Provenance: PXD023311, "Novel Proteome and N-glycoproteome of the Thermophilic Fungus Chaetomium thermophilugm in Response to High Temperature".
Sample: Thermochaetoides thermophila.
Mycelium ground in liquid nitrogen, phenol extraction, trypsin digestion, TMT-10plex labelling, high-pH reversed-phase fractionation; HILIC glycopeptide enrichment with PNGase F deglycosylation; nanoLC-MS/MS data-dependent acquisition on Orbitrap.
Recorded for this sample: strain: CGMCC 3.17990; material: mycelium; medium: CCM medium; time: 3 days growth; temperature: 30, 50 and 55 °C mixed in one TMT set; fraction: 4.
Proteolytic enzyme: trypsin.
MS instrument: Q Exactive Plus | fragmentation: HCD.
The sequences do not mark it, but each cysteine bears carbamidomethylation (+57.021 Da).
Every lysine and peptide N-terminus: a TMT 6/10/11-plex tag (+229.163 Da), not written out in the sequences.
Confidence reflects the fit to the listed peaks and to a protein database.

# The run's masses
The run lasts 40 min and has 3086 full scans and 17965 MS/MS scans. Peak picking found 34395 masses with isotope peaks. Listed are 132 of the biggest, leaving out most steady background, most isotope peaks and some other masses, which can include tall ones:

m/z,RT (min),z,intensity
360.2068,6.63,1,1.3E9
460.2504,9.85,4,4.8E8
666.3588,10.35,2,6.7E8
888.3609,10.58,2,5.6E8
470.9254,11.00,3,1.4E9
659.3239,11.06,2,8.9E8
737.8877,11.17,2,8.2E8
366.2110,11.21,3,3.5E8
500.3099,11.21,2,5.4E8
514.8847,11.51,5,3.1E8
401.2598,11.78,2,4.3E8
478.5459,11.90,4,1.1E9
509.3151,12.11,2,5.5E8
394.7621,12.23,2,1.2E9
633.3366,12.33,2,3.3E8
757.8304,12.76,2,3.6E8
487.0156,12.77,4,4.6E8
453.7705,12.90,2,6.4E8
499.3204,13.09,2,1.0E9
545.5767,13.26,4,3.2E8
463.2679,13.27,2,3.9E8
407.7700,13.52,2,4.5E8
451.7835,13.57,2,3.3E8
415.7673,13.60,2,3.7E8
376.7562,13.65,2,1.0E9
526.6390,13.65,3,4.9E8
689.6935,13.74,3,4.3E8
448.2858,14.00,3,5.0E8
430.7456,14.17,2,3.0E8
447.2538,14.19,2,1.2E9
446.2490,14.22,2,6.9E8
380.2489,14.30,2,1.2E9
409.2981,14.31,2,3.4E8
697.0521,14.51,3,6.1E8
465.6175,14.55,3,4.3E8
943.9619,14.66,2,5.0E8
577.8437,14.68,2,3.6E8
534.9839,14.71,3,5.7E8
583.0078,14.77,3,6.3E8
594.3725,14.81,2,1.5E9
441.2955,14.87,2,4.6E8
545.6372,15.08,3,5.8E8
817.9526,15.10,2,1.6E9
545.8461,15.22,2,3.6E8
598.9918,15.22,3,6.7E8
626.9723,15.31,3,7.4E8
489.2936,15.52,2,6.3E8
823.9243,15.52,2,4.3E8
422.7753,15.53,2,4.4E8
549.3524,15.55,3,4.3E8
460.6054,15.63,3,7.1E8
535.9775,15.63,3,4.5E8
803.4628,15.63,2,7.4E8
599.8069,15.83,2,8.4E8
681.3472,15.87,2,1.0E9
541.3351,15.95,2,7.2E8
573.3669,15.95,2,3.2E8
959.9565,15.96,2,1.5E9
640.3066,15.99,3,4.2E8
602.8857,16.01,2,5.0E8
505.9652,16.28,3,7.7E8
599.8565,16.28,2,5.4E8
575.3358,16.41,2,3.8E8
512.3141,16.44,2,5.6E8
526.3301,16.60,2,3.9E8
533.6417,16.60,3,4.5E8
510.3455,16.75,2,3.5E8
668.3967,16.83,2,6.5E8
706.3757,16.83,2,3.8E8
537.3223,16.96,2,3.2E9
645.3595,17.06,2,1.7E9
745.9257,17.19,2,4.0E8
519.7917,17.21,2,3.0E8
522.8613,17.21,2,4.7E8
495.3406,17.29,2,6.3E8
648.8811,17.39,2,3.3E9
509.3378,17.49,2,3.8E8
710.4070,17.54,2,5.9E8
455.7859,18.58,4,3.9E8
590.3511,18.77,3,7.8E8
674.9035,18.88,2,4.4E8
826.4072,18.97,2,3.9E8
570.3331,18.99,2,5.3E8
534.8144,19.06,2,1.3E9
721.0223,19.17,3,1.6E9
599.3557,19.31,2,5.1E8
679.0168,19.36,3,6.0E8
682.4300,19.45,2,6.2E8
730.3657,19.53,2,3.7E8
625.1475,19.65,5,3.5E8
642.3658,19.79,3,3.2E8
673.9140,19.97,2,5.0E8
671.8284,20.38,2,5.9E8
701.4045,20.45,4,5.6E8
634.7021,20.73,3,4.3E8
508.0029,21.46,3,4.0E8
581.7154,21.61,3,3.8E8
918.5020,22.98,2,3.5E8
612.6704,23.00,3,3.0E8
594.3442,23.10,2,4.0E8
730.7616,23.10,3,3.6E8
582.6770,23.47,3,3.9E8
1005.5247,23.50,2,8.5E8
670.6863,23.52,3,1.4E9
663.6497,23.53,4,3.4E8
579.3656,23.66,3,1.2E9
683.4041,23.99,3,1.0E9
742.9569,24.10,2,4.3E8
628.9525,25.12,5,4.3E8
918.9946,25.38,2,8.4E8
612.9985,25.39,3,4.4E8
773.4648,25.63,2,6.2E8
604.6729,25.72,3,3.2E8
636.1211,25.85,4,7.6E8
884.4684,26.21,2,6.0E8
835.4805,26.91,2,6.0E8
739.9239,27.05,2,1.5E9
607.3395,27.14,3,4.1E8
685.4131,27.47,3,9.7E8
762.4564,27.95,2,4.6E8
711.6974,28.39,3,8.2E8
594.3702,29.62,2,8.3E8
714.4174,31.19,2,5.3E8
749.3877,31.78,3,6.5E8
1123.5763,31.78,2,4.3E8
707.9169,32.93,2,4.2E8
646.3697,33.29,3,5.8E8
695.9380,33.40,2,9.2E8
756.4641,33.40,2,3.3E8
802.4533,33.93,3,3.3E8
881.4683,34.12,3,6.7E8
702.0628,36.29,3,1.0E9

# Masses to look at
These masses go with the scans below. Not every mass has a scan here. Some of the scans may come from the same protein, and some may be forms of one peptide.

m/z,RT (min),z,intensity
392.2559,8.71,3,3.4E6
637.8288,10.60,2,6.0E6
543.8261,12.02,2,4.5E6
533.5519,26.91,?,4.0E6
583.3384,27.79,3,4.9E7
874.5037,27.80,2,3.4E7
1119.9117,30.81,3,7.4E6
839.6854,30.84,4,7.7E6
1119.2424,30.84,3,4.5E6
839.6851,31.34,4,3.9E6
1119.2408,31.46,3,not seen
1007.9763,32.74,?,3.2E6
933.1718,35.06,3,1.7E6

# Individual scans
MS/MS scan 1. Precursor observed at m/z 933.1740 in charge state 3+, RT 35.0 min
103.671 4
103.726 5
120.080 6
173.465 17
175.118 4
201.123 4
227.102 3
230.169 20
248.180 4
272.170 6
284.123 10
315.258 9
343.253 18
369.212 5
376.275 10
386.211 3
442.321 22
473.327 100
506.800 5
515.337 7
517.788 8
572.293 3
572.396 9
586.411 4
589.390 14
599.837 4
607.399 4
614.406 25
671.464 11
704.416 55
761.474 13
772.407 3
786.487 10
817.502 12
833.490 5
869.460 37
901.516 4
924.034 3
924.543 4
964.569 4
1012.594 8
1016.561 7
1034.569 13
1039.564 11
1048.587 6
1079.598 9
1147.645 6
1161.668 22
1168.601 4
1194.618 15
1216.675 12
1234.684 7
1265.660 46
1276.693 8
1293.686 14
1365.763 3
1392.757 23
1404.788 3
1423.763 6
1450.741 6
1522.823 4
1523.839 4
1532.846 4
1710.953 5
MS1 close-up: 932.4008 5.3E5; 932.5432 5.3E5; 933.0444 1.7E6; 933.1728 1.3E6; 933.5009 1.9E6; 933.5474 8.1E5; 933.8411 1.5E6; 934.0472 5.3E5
Proposed sequence: ATLVFGDTLSLGQPEGLPSLWNPR
Certainty: 99%
From: Serine-type endopeptidase-like protein (CTHT_0039850, G0S8P3, Chaetomium thermophilum)
Peak labels: 120.080 F immonium, 175.118 y1, 230.169 cleaved tag, 272.170 y2, 284.123 int. PEG, 386.211 y3, 515.337 b3, 572.293 y4, 586.411 a4, 614.406 b4, 761.474 b5, 772.407 y6, 869.460 y7, 1016.561 b8-H2O, 1034.569 b8, 1039.564 y9, 1147.645 b9, 1168.601 y10, 1216.675 b10-H2O, 1234.684 b10, 1265.660 y11, 1404.788 b12, 1450.741 y13, 1532.846 b13

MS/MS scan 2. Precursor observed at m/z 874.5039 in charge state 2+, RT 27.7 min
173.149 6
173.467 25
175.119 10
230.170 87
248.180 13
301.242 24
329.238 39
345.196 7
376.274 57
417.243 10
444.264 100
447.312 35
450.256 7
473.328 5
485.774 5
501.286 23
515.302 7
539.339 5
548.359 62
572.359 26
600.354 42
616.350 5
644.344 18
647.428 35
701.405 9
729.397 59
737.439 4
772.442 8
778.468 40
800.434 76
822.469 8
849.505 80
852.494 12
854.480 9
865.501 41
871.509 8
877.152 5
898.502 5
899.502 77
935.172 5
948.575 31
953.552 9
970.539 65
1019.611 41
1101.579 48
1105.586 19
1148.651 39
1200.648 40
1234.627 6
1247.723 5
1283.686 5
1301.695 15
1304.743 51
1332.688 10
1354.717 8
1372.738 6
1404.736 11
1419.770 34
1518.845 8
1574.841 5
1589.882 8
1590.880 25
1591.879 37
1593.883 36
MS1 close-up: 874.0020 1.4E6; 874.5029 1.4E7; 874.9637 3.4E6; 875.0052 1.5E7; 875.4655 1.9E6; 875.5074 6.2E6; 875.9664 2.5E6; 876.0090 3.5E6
Proposed sequence: VDGVEAVAMVTAK
Certainty: 99%
From: Serine-type endopeptidase-like protein (CTHT_0039850, G0S8P3, Chaetomium thermophilum)
Peak labels: 230.170 cleaved tag, 301.242 a1, 329.238 b1, 376.274 y1, 444.264 b2, 447.312 y2, 501.286 b3, 548.359 y3, 572.359 a4, 600.354 b4, 647.428 y4, 701.405 a5, 729.397 b5, 772.442 a6, 778.468 y5, 800.434 b6, 849.505 y6, 865.501 prec-H2O++, 871.509 a7, 899.502 b7, 948.575 y7, 970.539 b8, 1019.611 y8, 1101.579 b9, 1148.651 y9, 1200.648 b10, 1247.723 y10, 1283.686 b11-H2O, 1301.695 b11, 1304.743 y11, 1354.717 b12-H2O, 1372.738 b12, 1419.770 y12

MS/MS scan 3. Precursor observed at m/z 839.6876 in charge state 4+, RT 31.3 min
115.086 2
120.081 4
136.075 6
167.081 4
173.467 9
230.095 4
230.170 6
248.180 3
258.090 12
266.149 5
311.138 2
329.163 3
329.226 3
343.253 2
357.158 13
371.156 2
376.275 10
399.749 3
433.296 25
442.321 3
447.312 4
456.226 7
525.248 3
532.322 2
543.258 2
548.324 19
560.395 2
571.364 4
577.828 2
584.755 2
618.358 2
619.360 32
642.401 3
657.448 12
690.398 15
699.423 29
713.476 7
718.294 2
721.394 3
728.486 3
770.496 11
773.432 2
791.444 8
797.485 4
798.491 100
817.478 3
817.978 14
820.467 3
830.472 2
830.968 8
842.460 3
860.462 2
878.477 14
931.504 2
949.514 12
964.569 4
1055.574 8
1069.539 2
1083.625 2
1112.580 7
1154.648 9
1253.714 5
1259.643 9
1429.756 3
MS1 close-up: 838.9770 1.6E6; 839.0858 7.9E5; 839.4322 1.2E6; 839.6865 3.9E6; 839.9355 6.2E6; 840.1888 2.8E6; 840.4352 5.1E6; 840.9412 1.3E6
Proposed sequence: IVEAGVPCVVSAGNDGATGIFYASTAAN[Deamidated]GK
Certainty: 99%
From: Serine-type endopeptidase-like protein (CTHT_0039850, G0S8P3, Chaetomium thermophilum)
Peak labels: 120.081 F immonium, 136.075 Y immonium, 230.095 int. PC-CO, 230.170 cleaved tag, 258.090 int. PC, 266.149 y3-NH3++, 311.138 int. FY, 343.253 b1, 357.158 int. VPC, 376.275 y1, 433.296 y2, 442.321 b2, 456.226 int. VPCV, 543.258 int. PCVVS, 548.324 y3, 571.364 b3, 619.360 y4, 642.401 b4, 690.398 y5, 699.423 b5, 770.496 a6, 773.432 y6-H2O, 791.444 y6, 798.491 b6, 860.462 y7-H2O, 878.477 y7, 931.504 y8-H2O, 949.514 y8, 1055.574 b8, 1112.580 y9, 1154.648 b9, 1253.714 b10, 1259.643 y10, 1429.756 y12

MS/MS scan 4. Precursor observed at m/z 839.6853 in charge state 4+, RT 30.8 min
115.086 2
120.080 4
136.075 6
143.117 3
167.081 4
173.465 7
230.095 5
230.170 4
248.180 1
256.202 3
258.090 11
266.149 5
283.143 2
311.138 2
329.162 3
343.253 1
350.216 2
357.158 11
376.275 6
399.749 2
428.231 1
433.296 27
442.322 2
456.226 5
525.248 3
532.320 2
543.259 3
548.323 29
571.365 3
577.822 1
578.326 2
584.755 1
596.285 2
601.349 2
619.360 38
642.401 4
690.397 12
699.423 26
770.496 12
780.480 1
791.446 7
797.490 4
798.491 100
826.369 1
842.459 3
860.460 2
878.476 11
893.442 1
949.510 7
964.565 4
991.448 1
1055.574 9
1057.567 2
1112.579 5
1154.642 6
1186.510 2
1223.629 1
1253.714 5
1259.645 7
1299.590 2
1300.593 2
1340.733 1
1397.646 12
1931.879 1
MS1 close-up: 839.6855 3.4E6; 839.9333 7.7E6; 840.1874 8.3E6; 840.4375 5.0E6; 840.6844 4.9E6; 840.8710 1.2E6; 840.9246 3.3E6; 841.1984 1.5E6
Same precursor as scan 3. Recurring here: that scan's y3, y4, y5, y6, y7, y8, y9 and y10.
Proposed sequence: IVEAGVPCVVSAGNDGATGIFYASTAAN[Deamidated]GK
Certainty: 99%
From: Serine-type endopeptidase-like protein (CTHT_0039850, G0S8P3, Chaetomium thermophilum)
Peak labels: 120.080 F immonium, 136.075 Y immonium, 230.095 int. PC-CO, 230.170 cleaved tag, 258.090 int. PC, 266.149 y3-NH3++, 283.143 int. FY-CO, 311.138 int. FY, 343.253 b1, 357.158 int. VPC, 376.275 y1, 433.296 y2, 442.322 b2, 456.226 int. VPCV, 543.259 int. PCVVS, 548.323 y3, 571.365 b3, 601.349 y4-H2O, 619.360 y4, 642.401 b4, 690.397 y5, 699.423 b5, 770.496 a6, 780.480 b6-H2O, 791.446 y6, 798.491 b6, 860.460 y7-H2O, 878.476 y7, 949.510 y8, 1055.574 b8, 1112.579 y9, 1154.642 b9, 1253.714 b10, 1259.645 y10, 1340.733 b11

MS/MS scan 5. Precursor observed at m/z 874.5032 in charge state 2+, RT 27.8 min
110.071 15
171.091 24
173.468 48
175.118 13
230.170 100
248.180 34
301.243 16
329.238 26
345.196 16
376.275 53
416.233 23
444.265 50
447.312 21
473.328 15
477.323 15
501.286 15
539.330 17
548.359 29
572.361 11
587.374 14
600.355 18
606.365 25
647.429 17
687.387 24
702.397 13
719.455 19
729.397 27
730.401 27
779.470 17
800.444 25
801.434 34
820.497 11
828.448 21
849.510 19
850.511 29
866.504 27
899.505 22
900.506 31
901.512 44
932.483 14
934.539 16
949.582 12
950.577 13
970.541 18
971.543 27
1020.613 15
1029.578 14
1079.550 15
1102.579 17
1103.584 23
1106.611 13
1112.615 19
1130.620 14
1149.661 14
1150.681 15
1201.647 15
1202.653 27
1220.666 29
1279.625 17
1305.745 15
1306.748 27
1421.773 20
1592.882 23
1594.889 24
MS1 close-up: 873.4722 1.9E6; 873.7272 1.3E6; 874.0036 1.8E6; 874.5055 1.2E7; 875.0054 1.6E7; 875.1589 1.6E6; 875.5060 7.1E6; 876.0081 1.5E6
Same precursor as scan 2 and at about the same time. Recurring here: scan 2's b5, b7, b8, y1, y2, y3, y4 and y6.
Proposed sequence: VDGVEAVAMVTAK
Certainty: 99%
From: Serine-type endopeptidase-like protein (CTHT_0039850, G0S8P3, Chaetomium thermophilum)
Peak labels: 230.170 cleaved tag, 301.243 a1, 329.238 b1, 376.275 y1, 444.265 b2, 447.312 y2, 501.286 b3, 548.359 y3, 572.361 a4, 600.355 b4, 647.429 y4, 729.397 b5, 849.510 y6, 899.505 b7, 970.541 b8

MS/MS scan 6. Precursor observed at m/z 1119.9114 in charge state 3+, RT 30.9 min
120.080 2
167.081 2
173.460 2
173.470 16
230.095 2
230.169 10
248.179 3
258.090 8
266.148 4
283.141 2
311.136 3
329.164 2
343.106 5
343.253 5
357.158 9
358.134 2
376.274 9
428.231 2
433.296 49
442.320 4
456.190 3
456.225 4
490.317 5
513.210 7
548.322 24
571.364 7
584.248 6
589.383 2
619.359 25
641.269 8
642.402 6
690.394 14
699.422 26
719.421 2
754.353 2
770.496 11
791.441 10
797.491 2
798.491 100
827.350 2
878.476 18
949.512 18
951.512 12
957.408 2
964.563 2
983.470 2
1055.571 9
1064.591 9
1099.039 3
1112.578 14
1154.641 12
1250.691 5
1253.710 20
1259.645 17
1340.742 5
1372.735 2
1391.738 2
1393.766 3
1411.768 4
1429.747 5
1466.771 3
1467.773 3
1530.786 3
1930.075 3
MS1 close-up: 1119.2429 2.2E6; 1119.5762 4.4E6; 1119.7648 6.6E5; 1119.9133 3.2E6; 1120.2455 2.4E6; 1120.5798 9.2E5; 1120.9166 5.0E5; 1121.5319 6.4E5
Proposed sequence: IVEAGVPCVVSAGNDGATGIFYASTAAN[Deamidated]GK picked at isotope +2
Certainty: 90%
From: Serine-type endopeptidase-like protein (CTHT_0039850, G0S8P3, Chaetomium thermophilum)
Peak labels: 120.080 F immonium, 230.095 int. PC-CO, 230.169 cleaved tag, 258.090 int. PC, 266.148 y3-NH3++, 283.141 int. FY-CO, 311.136 int. FY, 343.253 b1, 357.158 int. VPC, 358.134 int. AGND, 376.274 y1, 433.296 y2, 442.320 b2, 456.225 int. VPCV, 548.322 y3, 571.364 b3, 619.359 y4, 642.402 b4, 690.394 y5, 699.422 b5, 770.496 a6, 791.441 y6, 798.491 b6, 878.476 y7, 949.512 y8, 1055.571 b8, 1112.578 y9, 1154.641 b9, 1253.710 b10, 1259.645 y10, 1340.742 b11, 1372.735 y11, 1393.766 b12-H2O, 1411.768 b12, 1429.747 y12, 1530.786 y13

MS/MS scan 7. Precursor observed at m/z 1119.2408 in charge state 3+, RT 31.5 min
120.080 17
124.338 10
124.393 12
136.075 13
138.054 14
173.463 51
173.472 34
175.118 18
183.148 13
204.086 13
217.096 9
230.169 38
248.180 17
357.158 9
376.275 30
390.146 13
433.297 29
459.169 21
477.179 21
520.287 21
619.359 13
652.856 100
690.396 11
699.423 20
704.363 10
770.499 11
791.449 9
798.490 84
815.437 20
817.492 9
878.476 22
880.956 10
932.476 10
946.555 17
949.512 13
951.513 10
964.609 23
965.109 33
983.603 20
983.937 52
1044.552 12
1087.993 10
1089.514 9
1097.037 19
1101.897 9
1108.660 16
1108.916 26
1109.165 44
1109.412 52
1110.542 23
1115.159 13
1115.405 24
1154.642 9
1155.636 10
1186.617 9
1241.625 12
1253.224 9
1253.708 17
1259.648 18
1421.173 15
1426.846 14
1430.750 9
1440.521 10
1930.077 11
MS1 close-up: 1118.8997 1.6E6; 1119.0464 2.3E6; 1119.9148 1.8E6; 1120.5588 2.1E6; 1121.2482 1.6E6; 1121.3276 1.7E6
Same neutral mass as scan 4, at another charge. Recurring here: that scan's y1, y2, y4, y5, y6, y7, y8 and y10.
Proposed sequence: IVEAGVPCVVSAGNDGATGIFYASTAAN[Deamidated]GK
Certainty: 85%
From: Serine-type endopeptidase-like protein (CTHT_0039850, G0S8P3, Chaetomium thermophilum)
Peak labels: 120.080 F immonium, 136.075 Y immonium, 230.169 cleaved tag, 357.158 int. VPC, 376.275 y1, 433.297 y2, 619.359 y4, 690.396 y5, 699.423 b5, 770.499 a6, 791.449 y6, 798.490 b6, 878.476 y7, 949.512 y8, 1154.642 b9, 1155.636 b9 13C, 1241.625 y10-H2O, 1253.708 b10, 1259.648 y10

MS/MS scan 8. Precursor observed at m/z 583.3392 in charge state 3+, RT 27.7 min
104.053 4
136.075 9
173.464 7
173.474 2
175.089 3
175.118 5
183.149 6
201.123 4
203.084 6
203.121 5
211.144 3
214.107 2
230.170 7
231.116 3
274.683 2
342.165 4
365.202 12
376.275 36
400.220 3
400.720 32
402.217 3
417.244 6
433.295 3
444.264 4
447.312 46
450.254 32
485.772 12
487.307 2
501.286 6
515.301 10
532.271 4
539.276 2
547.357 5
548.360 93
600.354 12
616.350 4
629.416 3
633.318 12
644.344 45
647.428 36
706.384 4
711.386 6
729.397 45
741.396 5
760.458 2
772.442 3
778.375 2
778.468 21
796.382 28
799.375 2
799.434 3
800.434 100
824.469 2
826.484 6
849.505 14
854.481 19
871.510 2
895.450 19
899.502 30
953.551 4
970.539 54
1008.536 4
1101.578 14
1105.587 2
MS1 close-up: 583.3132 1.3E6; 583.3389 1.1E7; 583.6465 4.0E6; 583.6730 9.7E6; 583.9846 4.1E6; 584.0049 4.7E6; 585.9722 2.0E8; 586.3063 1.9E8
Same neutral mass as scan 2, in a different charge state and at about the same time. Shared peaks include scan 2's b8, b9, y1, y2, y3, y4, y5 and y6.
Proposed sequence: VDGVEAVAMVTAK
Certainty: 99%
From: Serine-type endopeptidase-like protein (CTHT_0039850, G0S8P3, Chaetomium thermophilum)
Peak labels: 104.053 M immonium, 175.089 int. AM-CO, 201.123 int. VT, 203.084 int. AM, 203.121 int. MV-CO, 230.170 cleaved tag, 231.116 int. MV, 274.683 y3++, 376.275 y1, 444.264 b2, 447.312 y2, 501.286 b3, 548.360 y3, 600.354 b4, 629.416 y4-H2O, 647.428 y4, 711.386 b5-H2O, 729.397 b5, 760.458 y5-H2O, 772.442 a6, 778.468 y5, 800.434 b6, 849.505 y6, 871.510 a7, 899.502 b7, 970.539 b8, 1101.578 b9
Probably co-isolated: DGLEPLVYTDIER/3 at m/z 583.65, with 175.118 y1, 402.217 b2, 417.244 y3, 515.301 b3, 532.271 y4, 633.318 y5, 644.344 b4, 741.396 b5, 796.382 y6, 854.481 b6, 895.450 y7, 953.551 b7, 1008.536 y8, 1105.587 y9

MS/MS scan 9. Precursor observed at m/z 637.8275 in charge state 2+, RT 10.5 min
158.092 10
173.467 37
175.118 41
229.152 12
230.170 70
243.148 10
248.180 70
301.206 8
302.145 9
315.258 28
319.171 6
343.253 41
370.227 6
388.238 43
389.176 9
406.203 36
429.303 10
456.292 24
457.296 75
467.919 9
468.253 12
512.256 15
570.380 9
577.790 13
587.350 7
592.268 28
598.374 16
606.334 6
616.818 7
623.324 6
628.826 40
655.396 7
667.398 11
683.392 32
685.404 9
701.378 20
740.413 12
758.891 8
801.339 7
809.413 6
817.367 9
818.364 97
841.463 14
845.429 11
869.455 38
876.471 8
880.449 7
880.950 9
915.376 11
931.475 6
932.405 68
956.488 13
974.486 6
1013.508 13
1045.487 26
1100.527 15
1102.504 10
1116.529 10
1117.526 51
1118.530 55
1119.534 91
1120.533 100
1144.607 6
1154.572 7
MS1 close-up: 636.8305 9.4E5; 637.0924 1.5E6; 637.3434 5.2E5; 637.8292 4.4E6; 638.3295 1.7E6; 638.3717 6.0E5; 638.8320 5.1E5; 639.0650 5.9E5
Proposed sequence: LNPEGESGSR
Certainty: 99%
From: Ubiquitin carboxyl-terminal hydrolase (CTHT_0056860, G0SCD8, Chaetomium thermophilum)
Peak labels: 158.092 y1-NH3, 175.118 y1, 230.170 cleaved tag, 302.145 y3-NH3, 315.258 a1, 319.171 y3, 343.253 b1, 389.176 y4-NH3, 406.203 y4, 429.303 a2, 457.296 b2, 592.268 y6, 628.826 prec-H2O++, 655.396 a4, 683.392 b4, 740.413 b5, 801.339 y8-NH3, 818.364 y8, 841.463 a6, 869.455 b6, 915.376 y9-NH3, 932.405 y9, 956.488 b7, 1013.508 b8

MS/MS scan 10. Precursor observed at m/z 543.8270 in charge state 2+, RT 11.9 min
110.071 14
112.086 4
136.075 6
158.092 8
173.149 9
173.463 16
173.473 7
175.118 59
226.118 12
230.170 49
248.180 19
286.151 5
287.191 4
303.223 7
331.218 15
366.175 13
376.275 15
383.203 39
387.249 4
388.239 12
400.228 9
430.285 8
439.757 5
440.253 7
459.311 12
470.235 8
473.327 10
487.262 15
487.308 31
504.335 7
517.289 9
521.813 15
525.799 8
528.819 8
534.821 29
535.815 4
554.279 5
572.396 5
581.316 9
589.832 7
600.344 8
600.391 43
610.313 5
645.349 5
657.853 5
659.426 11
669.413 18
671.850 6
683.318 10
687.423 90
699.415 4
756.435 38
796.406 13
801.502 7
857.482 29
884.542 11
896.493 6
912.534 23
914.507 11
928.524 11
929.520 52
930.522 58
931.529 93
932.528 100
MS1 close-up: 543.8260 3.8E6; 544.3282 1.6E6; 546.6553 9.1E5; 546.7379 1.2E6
Proposed sequence: TGVLSPQR
Certainty: 99%
From: Ubiquitin carboxyl-terminal hydrolase (CTHT_0056860, G0SCD8, Chaetomium thermophilum)
Peak labels: 112.086 R-NH3 immonium, 158.092 y1-NH3, 175.118 y1, 230.170 cleaved tag, 286.151 y2-NH3, 303.223 a1, 331.218 b1, 383.203 y3-NH3, 388.239 b2, 400.228 y3, 459.311 a3, 470.235 y4-NH3, 487.262 y4, 487.308 b3, 534.821 prec-H2O++, 572.396 a4, 600.344 y5, 600.391 b4, 659.426 a5, 669.413 b5-H2O, 687.423 b5, 699.415 y6, 756.435 y7, 884.542 a7, 912.534 b7

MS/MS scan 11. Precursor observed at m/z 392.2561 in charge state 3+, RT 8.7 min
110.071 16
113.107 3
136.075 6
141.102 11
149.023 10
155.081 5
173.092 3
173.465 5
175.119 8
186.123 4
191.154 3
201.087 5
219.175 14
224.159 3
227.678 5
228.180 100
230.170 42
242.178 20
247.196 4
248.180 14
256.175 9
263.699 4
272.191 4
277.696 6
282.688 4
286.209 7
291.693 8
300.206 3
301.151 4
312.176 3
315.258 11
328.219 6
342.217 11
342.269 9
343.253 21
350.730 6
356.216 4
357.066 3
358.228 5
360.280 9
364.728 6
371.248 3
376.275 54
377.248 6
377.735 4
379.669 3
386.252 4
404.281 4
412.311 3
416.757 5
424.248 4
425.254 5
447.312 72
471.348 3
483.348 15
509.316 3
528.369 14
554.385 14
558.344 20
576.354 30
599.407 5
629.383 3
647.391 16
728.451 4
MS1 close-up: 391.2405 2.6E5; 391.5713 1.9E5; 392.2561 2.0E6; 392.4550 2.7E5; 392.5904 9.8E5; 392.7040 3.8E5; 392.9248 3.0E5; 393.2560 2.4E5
Proposed sequence: ITNAVAK
Certainty: 90%
From: Serine-type endopeptidase-like protein (CTHT_0039850, G0S8P3, Chaetomium thermophilum)
Peak labels: 224.159 y2++, 230.170 cleaved tag, 315.258 a1, 343.253 b1, 376.275 y1, 386.252 prec-H2O+++, 416.757 y6++, 447.312 y2, 528.369 y3-H2O, 558.344 b3, 599.407 y4-H2O, 629.383 b4, 728.451 b5

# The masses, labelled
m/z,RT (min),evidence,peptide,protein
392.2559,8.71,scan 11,ITNAVAK,Serine-type endopeptidase-like protein (G0S8P3)
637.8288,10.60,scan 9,LNPEGESGSR,Ubiquitin carboxyl-terminal hydrolase (G0SCD8)
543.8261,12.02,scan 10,TGVLSPQR,Ubiquitin carboxyl-terminal hydrolase (G0SCD8)
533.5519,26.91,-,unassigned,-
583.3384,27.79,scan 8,VDGVEAVAMVTAK,Serine-type endopeptidase-like protein (G0S8P3)
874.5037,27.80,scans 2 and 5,VDGVEAVAMVTAK,Serine-type endopeptidase-like protein (G0S8P3)
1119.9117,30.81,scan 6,IVEAGVPCVVSAGNDGATGIFYASTAAN[Deamidated]GK picked at isotope +2,Serine-type endopeptidase-like protein (G0S8P3)
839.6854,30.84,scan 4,IVEAGVPCVVSAGNDGATGIFYASTAAN[Deamidated]GK,Serine-type endopeptidase-like protein (G0S8P3)
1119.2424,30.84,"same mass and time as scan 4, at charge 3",IVEAGVPCVVSAGNDGATGIFYASTAAN[Deamidated]GK,Serine-type endopeptidase-like protein (G0S8P3)
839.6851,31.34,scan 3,IVEAGVPCVVSAGNDGATGIFYASTAAN[Deamidated]GK,Serine-type endopeptidase-like protein (G0S8P3)
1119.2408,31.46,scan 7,IVEAGVPCVVSAGNDGATGIFYASTAAN[Deamidated]GK,Serine-type endopeptidase-like protein (G0S8P3)
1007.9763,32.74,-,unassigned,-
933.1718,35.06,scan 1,ATLVFGDTLSLGQPEGLPSLWNPR,Serine-type endopeptidase-like protein (G0S8P3)

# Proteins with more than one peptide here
- Scans 1, 2, 3, 4, 5, 6, 7, 8 and 11: 4 peptides of Serine-type endopeptidase-like protein (CTHT_0039850, G0S8P3, Chaetomium thermophilum). These scans cover residues 292-321, 412-418, 439-451 and 815-838 of its 919 residues.
- Scans 9 and 10: 2 peptides of Ubiquitin carboxyl-terminal hydrolase (CTHT_0056860, G0SCD8, Chaetomium thermophilum). These scans cover residues 201-208 and 261-270 of its 926 residues.